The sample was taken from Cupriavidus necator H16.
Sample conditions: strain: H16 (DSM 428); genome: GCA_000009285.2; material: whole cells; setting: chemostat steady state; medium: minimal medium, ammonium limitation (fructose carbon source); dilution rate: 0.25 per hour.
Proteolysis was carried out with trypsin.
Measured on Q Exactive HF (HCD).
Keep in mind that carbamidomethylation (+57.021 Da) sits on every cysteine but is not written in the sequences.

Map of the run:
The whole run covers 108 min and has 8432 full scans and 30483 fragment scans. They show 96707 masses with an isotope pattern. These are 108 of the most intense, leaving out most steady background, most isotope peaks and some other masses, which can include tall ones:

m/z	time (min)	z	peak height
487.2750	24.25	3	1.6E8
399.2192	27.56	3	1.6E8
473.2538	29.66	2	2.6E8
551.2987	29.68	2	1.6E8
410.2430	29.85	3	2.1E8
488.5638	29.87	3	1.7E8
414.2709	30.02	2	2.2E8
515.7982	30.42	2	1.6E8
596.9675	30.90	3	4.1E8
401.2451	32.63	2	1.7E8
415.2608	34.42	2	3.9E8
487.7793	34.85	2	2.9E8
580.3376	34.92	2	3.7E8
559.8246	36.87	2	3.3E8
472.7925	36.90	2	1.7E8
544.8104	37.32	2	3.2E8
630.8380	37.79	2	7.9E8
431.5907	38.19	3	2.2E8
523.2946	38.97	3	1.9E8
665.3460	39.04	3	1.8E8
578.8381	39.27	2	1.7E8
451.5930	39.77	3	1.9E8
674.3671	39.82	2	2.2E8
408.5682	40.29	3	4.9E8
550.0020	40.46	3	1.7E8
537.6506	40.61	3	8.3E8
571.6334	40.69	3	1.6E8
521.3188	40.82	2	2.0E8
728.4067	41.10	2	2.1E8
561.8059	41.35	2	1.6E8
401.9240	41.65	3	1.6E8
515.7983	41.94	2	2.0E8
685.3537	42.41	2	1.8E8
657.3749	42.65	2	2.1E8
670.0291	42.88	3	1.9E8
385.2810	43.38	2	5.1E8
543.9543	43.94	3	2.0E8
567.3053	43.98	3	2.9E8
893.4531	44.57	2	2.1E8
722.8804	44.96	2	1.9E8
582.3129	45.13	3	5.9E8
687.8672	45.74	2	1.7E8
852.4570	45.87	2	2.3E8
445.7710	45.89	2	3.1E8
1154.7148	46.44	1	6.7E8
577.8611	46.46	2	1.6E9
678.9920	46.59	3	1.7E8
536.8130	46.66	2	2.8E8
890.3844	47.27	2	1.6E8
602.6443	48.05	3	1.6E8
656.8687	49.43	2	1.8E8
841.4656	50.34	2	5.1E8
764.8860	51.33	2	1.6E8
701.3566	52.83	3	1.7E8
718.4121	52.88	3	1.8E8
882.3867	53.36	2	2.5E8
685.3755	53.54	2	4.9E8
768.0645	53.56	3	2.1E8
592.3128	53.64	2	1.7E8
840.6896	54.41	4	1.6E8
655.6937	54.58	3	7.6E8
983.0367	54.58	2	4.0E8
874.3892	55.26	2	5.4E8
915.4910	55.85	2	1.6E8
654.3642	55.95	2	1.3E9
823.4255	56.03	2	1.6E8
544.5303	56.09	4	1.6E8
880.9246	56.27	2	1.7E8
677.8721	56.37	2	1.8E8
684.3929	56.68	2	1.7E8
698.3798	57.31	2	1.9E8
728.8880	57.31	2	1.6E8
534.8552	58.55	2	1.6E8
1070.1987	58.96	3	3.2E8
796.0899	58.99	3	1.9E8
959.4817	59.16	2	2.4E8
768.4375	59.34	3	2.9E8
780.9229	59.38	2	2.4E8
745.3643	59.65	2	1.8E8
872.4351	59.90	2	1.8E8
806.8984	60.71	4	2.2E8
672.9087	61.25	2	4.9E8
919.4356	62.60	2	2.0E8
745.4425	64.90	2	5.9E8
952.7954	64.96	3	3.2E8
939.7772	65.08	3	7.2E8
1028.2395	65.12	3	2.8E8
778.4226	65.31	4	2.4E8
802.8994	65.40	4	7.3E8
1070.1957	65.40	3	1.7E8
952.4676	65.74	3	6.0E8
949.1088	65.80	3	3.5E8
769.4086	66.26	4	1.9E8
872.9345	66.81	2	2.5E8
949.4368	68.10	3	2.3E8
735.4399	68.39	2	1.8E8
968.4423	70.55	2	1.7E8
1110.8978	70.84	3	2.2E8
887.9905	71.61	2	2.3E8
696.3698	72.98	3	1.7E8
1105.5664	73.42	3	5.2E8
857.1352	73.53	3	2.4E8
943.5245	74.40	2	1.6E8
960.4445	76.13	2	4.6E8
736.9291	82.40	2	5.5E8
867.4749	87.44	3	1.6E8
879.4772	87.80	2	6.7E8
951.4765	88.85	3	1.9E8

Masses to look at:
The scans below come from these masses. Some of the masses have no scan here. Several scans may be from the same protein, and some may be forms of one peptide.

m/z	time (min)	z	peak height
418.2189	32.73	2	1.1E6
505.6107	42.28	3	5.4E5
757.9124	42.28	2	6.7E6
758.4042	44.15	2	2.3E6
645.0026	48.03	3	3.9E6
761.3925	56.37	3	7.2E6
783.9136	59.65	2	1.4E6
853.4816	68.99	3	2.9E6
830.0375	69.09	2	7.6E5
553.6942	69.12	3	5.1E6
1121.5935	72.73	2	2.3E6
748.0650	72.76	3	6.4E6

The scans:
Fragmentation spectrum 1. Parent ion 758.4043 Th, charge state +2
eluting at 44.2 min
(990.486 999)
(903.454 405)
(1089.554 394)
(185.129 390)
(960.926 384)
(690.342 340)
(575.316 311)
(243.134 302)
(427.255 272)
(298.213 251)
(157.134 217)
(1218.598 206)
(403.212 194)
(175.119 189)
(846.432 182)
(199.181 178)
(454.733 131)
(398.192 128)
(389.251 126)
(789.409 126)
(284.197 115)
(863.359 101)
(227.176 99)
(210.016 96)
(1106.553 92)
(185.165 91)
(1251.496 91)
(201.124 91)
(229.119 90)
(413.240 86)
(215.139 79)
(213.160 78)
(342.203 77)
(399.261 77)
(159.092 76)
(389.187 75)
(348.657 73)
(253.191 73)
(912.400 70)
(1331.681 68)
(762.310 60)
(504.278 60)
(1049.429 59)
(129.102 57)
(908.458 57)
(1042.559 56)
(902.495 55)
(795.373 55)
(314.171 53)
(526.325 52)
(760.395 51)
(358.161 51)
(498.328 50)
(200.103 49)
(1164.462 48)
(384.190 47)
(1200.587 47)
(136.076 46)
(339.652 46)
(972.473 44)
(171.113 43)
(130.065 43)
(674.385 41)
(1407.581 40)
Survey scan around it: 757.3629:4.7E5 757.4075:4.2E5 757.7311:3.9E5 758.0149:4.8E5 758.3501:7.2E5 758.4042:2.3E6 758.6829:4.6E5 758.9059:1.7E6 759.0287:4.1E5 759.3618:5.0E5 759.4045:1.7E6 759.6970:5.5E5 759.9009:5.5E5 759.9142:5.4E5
Putative peptide: ALLEVSGGVN[+0.9840]ADTIR
Estimated probability: 99%
Peaks accounted for: 175.119 (y1); 389.251 (y3); 504.278 (y4); 575.316 (y5); 690.342 (y6); 789.409 (y7); 846.432 (y8); 903.454 (y9); 990.486 (y10); 1089.554 (y11); 1218.598 (y12); 1331.681 (y13); 185.129 (b2); 298.213 (b3); 427.255 (b4); 526.325 (b5); 972.473 (y10-H2O); 1200.587 (y12-H2O); 157.134 (a2); 399.261 (a4); 498.328 (a5); 199.181 (internal LL-CO); 201.124 (internal EV-CO); 215.139 (internal TI); 227.176 (internal LL); 229.119 (internal EV); 243.134 (internal LE); 342.203 (internal LEV)

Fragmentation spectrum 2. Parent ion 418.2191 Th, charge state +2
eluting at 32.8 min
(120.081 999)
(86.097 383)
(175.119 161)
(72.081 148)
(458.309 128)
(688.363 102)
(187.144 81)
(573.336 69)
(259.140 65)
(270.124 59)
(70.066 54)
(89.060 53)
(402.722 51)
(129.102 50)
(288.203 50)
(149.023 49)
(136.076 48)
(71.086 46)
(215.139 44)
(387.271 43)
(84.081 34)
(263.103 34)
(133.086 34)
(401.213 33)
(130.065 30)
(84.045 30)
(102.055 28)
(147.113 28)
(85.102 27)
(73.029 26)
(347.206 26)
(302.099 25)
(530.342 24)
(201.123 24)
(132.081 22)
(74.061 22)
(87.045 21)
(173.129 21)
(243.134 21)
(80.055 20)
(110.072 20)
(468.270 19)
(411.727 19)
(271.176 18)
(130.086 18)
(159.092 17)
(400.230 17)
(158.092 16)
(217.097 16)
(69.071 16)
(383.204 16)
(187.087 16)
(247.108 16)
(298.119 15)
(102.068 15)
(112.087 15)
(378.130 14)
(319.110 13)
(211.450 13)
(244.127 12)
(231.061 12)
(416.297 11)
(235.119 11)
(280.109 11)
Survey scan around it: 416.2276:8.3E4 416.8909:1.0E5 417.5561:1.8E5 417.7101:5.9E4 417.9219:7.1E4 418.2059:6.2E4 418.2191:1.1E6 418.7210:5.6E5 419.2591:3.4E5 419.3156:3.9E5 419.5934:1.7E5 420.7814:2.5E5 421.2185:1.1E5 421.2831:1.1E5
Putative peptide: FDDALVR
Estimated probability: 90%
Next best: FDDAVLR (prob. 5%)
The order of two neighbouring residues is in doubt.
Peaks accounted for, taking the likeliest candidate: 175.119 (y1); 387.271 (y3); 458.309 (y4); 573.336 (y5); 688.363 (y6); 263.103 (b2); 378.130 (b3); 158.092 (y1-NH3); 231.061 (internal DD); 302.099 (internal DDA); 72.081 (Imm-V); 86.097 (Imm-L/I); 112.087 (Imm-R-NH3); 120.081 (Imm-F)

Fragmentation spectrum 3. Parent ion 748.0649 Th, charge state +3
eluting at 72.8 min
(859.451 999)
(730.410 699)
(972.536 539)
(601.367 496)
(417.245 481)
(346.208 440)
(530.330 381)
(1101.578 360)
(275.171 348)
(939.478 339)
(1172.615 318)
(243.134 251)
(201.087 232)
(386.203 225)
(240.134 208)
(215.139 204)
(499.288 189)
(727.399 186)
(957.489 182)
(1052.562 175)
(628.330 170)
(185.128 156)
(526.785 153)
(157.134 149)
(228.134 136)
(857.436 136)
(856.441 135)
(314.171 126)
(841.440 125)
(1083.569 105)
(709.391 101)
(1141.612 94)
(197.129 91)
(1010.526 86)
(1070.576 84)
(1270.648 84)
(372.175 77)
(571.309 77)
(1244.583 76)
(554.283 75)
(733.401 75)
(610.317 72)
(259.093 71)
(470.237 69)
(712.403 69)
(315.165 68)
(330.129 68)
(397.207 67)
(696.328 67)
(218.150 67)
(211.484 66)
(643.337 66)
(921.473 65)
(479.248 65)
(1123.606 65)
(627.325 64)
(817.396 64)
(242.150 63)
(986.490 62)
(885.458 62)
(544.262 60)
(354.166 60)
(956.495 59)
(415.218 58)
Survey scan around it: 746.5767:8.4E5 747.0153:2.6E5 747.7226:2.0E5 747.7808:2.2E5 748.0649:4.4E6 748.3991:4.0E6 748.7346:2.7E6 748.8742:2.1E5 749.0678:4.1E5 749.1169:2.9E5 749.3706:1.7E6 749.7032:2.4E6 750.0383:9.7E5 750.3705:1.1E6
Putative peptide: ASVQIEVETLAELEEALAAGAK
Estimated probability: 99%
Peaks accounted for: 218.150 (y2); 275.171 (y3); 346.208 (y4); 417.245 (y5); 530.330 (y6); 601.367 (y7); 730.410 (y8); 859.451 (y9); 972.536 (y10); 1101.578 (y11); 1172.615 (y12); 386.203 (b4); 499.288 (b5); 628.330 (b6); 727.399 (b7); 856.441 (b8); 957.489 (b9); 1070.576 (b10); 1141.612 (b11); 1270.648 (b12); 712.403 (y8-H2O); 841.440 (y9-H2O); 1083.569 (y11-H2O); 240.134 (b3-H2O); 610.317 (b6-H2O); 709.391 (b7-H2O); 939.478 (b9-H2O); 1052.562 (b10-H2O); 1123.606 (b11-H2O); 157.134 (internal LA-CO); 185.128 (internal LA); 197.129 (internal TL-H2O); 201.087 (internal AE); 215.139 (internal TL); 228.134 (internal VQ); 242.150 (internal QI); 243.134 (internal IE); 259.093 (internal EE); 314.171 (internal LAE); 315.165 (internal SVQ); 330.129 (internal EEA); 354.166 (internal ELE-H2O); 372.175 (internal ELE); 415.218 (internal ETLA)

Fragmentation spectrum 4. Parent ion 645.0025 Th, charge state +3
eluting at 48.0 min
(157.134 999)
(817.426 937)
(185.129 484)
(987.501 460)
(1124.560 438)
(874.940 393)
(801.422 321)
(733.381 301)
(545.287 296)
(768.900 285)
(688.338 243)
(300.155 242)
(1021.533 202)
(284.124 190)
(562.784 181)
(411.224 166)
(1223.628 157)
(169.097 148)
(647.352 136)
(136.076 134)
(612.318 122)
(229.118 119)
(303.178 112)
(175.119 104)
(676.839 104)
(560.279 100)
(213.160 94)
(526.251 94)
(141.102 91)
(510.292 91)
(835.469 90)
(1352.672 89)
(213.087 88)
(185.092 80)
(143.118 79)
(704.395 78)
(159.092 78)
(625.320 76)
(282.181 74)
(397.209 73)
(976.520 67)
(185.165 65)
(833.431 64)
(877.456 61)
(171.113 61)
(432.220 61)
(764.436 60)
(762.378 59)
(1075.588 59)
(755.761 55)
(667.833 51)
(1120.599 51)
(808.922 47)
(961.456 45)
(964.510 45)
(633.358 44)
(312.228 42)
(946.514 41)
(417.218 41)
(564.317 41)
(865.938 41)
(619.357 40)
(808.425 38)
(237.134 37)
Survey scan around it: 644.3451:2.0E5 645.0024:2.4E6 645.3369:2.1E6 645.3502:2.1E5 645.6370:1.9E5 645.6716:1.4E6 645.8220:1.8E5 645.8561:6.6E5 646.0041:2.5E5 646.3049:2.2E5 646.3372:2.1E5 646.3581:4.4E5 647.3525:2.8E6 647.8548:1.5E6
Putative peptide: ALDPALEVHWLQQEGAR
Estimated probability: 99%
Peaks accounted for: 175.119 (y1); 303.178 (y3); 432.220 (y4); 560.279 (y5); 688.338 (y6); 801.422 (y7); 987.501 (y8); 1124.560 (y9); 562.784 (y9++); 1223.628 (y10); 612.318 (y10++); 1352.672 (y11); 676.839 (y11++); 733.381 (y12++); 768.900 (y13++); 817.426 (y14++); 545.287 (y14+++); 874.940 (y15++); 185.129 (b2); 300.155 (b3); 397.209 (b4); 667.833 (y11-H2O++); 808.425 (y14-H2O++); 865.938 (y15-H2O++); 157.134 (a2); 141.102 (internal PA-CO); 169.097 (internal PA); 185.092 (internal DP-CO); 213.087 (internal DP); 229.118 (internal LD); 237.134 (internal VH); 282.181 (internal PAL); 284.124 (internal DPA); 411.224 (internal PALE); 510.292 (internal PALEV); 647.352 (internal PALEVH); 159.092 (Imm-W); 808.922 (y14-H2O++ iso1)
Probable second peptide in the scan: VLVVNQAFELR/2 at m/z 644.37, with 213.160 (b2); 312.228 (b3); 564.317 (y4); 877.456 (y7); 976.520 (y8); 1075.588 (y9)

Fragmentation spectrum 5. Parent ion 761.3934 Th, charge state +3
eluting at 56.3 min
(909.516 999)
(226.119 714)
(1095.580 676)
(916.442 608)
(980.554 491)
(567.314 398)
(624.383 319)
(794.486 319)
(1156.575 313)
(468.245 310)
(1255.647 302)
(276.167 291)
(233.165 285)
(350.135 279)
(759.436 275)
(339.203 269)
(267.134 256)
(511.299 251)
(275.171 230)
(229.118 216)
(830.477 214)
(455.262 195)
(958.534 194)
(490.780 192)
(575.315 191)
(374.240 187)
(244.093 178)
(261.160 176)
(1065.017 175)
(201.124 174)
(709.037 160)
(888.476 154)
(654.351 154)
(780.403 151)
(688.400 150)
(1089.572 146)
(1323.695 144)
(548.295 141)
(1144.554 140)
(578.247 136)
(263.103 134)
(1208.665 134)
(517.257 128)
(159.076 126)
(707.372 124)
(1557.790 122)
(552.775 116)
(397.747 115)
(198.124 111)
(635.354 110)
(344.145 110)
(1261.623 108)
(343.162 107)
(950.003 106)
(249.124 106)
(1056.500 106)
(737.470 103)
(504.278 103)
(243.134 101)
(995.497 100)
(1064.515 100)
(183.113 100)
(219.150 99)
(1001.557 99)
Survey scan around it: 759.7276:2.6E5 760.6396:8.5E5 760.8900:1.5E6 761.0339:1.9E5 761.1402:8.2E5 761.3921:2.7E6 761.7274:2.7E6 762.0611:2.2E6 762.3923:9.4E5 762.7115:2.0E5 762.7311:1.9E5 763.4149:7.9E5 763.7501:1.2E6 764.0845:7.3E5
Putative peptide: ENHIAAAGSISAAMQAALALDTR
Estimated probability: 90%
Peaks accounted for: 276.167 (y2); 504.278 (y4); 575.315 (y5); 688.400 (y6); 759.436 (y7); 830.477 (y8); 958.534 (y9); 1089.572 (y10); 244.093 (b2); 517.257 (b11-H2O++); 552.775 (b12-H2O++); 995.497 (b21-NH3++)

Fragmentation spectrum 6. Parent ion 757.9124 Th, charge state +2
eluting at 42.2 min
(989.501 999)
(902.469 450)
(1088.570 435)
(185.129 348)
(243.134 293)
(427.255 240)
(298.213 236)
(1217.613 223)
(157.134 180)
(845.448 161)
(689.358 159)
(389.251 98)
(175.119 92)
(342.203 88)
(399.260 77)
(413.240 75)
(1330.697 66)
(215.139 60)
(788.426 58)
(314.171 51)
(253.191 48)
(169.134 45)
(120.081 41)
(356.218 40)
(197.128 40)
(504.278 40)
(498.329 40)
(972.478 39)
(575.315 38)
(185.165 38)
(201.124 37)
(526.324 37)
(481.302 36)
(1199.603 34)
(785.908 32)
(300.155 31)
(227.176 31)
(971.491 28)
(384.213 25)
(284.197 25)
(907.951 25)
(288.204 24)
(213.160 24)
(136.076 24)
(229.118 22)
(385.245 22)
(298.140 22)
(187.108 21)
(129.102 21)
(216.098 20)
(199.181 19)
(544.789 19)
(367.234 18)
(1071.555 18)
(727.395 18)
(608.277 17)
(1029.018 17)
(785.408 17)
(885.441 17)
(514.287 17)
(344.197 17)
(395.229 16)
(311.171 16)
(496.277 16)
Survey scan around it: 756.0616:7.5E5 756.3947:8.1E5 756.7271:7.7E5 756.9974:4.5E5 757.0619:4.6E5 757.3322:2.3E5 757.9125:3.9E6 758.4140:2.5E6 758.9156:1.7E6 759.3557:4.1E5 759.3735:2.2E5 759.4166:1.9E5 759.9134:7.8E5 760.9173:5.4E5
Compared with scan 1, the neutral mass is about 0.98 Da lighter. The peaks in common include that scan's b2, b3, b4, b5, y1, y3, y4 and y5. Shifted by that mass: scan 1's y6 to 689.358, y7 to 788.426, y8 to 845.448, y9 to 902.469, y10 to 989.501.
Putative peptide: ALLEVSGGVNADTIR
Estimated probability: 99%
Peaks accounted for: 175.119 (y1); 288.204 (y2); 389.251 (y3); 504.278 (y4); 575.315 (y5); 689.358 (y6); 788.426 (y7); 845.448 (y8); 902.469 (y9); 989.501 (y10); 1088.570 (y11); 544.789 (y11++); 1217.613 (y12); 1330.697 (y13); 185.129 (b2); 298.213 (b3); 427.255 (b4); 526.324 (b5); 727.395 (b8); 885.441 (y9-NH3); 971.491 (y10-H2O); 972.478 (y10-NH3); 1199.603 (y12-H2O); 157.134 (a2); 399.260 (a4); 498.329 (a5); 187.108 (internal VS); 197.128 (internal TI-H2O); 199.181 (internal LL-CO); 201.124 (internal EV-CO); 215.139 (internal TI); 227.176 (internal LL); 229.118 (internal EV); 243.134 (internal LE); 342.203 (internal LEV); 356.218 (internal LLE)

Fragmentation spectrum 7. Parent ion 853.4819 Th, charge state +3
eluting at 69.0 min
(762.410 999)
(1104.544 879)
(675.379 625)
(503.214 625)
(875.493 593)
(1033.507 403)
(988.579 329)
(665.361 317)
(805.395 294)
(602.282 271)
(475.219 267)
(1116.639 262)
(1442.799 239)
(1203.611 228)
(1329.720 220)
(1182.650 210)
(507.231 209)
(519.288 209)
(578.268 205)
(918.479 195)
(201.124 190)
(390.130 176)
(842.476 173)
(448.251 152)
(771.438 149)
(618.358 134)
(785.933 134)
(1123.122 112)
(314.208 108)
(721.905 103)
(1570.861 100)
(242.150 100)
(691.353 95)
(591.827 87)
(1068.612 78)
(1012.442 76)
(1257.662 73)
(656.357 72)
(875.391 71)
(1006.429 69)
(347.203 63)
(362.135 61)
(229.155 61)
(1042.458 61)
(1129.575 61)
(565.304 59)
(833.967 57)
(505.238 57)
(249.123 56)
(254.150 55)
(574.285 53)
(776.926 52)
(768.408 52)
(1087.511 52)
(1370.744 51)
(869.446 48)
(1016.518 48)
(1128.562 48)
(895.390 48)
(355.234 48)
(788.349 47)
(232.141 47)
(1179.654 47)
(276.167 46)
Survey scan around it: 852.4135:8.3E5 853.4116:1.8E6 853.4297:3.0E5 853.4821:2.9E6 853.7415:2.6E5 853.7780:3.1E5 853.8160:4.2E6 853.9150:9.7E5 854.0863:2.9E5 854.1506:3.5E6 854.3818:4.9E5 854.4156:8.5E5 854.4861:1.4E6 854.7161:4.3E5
Putative peptide: SLLTAERPSLNFLQLLSGVATATR
Estimated probability: 99%
Peaks accounted for: 276.167 (y2); 347.203 (y3); 448.251 (y4); 519.288 (y5); 618.358 (y6); 675.379 (y7); 762.410 (y8); 875.493 (y9); 988.579 (y10); 1116.639 (y11); 1123.122 (y21++); 1179.654 (y22++); 201.124 (b2); 314.208 (b3); 771.438 (b7); 1068.612 (b10); 1182.650 (b11); 591.827 (b11++); 1329.720 (b12); 665.361 (b12++); 1442.799 (b13); 721.905 (b13++); 1570.861 (b14); 785.933 (b14++); 842.476 (b15++); 656.357 (b12-H2O++); 776.926 (b14-H2O++); 833.967 (b15-NH3++); 242.150 (internal LQ); 355.234 (internal LQL)

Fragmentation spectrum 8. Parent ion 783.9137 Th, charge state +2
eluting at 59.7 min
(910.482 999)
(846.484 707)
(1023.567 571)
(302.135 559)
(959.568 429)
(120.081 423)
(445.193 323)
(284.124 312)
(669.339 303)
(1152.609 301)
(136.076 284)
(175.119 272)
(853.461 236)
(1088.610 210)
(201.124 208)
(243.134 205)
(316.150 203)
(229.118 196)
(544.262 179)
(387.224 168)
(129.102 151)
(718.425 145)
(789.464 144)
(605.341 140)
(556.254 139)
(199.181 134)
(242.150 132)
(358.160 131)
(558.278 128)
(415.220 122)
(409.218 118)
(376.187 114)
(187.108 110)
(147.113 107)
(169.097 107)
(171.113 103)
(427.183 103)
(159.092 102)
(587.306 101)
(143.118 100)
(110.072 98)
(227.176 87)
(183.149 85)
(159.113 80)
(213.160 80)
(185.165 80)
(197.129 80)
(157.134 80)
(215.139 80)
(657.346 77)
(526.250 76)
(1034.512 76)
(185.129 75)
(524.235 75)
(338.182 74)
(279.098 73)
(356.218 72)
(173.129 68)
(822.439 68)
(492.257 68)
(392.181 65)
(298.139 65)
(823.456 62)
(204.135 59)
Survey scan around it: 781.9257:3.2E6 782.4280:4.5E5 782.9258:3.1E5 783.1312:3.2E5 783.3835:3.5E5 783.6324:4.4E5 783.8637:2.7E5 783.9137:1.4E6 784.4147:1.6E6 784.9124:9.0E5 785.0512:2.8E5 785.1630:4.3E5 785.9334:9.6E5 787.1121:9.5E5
Putative peptide: VSDLELGAILM[+15.9949]AYR
Estimated probability: 99%
Peaks accounted for: 175.119 (y1); 338.182 (y2); 409.218 (y3); 556.254 (y4); 669.339 (y5); 853.461 (y7); 910.482 (y8); 1023.567 (y9); 1152.609 (y10); 187.108 (b2); 302.135 (b3); 415.220 (b4); 544.262 (b5); 657.346 (b6); 492.257 (y4-CH4SO); 605.341 (y5-CH4SO); 718.425 (y6-CH4SO); 789.464 (y7-CH4SO); 846.484 (y8-CH4SO); 959.568 (y9-CH4SO); 1088.610 (y10-CH4SO); 169.097 (b2-H2O); 284.124 (b3-H2O); 526.250 (b5-H2O); 159.113 (a2); 387.224 (a4); 143.118 (internal LG-CO); 157.134 (internal AI-CO); 171.113 (internal LG); 185.129 (internal AI); 199.181 (internal IL-CO); 201.124 (internal DL-CO); 215.139 (internal LE-CO); 227.176 (internal IL); 229.118 (internal DL); 242.150 (internal LGA); 243.134 (internal LE); 298.139 (internal SDL-H2O); 316.150 (internal SDL); 356.218 (internal LEL); 358.160 (internal DLE); 445.193 (internal SDLE); 136.076 (Imm-Y)

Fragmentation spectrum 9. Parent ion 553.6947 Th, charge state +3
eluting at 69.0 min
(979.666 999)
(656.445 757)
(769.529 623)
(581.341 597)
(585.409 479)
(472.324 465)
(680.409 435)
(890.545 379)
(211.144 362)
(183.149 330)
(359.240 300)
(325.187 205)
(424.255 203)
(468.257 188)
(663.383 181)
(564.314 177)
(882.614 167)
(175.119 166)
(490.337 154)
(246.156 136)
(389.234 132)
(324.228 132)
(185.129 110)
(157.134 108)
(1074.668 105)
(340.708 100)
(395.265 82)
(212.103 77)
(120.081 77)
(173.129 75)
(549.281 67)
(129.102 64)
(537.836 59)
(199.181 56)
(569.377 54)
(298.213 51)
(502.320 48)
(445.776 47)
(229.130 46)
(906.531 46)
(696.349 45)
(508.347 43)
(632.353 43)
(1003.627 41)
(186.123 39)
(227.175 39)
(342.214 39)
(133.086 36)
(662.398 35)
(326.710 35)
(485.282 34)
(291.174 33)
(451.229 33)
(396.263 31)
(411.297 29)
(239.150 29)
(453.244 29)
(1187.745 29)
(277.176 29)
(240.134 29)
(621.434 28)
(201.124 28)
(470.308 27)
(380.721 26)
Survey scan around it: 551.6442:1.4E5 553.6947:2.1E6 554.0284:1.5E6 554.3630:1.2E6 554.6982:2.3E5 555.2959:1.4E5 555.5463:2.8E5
Putative peptide: KQPNLVPLLALLLAR
Estimated probability: 99%
Peaks accounted for: 175.119 (y1); 246.156 (y2); 359.240 (y3); 472.324 (y4); 585.409 (y5); 656.445 (y6); 769.529 (y7); 882.614 (y8); 979.666 (y9); 490.337 (y9++); 468.257 (b4); 581.341 (b5); 291.174 (b5++); 680.409 (b6); 340.708 (b6++); 389.234 (b7++); 890.545 (b8); 445.776 (b8++); 1003.627 (b9); 502.320 (b9++); 1074.668 (b10); 537.836 (b10++); 1187.745 (b11); 229.130 (y2-NH3); 342.214 (y3-NH3); 239.150 (b2-H2O); 240.134 (b2-NH3); 120.081 (b2-H2O++); 451.229 (b4-NH3); 564.314 (b5-NH3); 662.398 (b6-H2O); 663.383 (b6-NH3); 380.721 (b7-NH3++); 157.134 (internal LA-CO); 183.149 (internal PL-CO); 185.129 (internal LA); 199.181 (internal LL-CO); 211.144 (internal PL); 212.103 (internal PN); 227.175 (internal LL); 298.213 (internal LLA); 324.228 (internal PLL); 325.187 (internal PNL); 395.265 (internal PLLA); 411.297 (internal LLAL); 424.255 (internal PNLV); 453.244 (internal QPNL); 508.347 (internal PLLAL); 621.434 (internal PLLALL)

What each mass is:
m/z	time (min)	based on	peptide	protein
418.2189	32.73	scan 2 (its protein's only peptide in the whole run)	FDDALVR	aceK (rests on one peptide)
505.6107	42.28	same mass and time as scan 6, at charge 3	ALLEVSGGVNADTIR	nadC
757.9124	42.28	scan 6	ALLEVSGGVNADTIR	nadC
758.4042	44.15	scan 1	ALLEVSGGVN[+0.9840]ADTIR	nadC
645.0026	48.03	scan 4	ALDPALEVHWLQQEGAR	nadC
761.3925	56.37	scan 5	ENHIAAAGSISAAMQAALALDTR	nadC
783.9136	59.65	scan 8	VSDLELGAILM[+15.9949]AYR	trpD2
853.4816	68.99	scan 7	SLLTAERPSLNFLQLLSGVATATR	nadC
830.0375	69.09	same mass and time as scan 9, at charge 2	KQPNLVPLLALLLAR	trpD2
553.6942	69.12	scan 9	KQPNLVPLLALLLAR	trpD2
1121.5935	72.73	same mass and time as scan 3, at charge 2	ASVQIEVETLAELEEALAAGAK	nadC
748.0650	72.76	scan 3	ASVQIEVETLAELEEALAAGAK	nadC

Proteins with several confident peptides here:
- Scans 1, 3, 4, 5, 6 and 7: 5 peptides of Probable nicotinate-nucleotide pyrophosphorylase [carboxylating] (nadC, Q0K7A9). These scans cover residues 70-86, 102-125, 176-220 and 243-257 of its 287 residues.
- Scans 8 and 9: 2 peptides of Anthranilate phosphoribosyltransferase (trpD2, Q0KER4). These scans cover residues 64-77 and 119-133 of its 350 residues.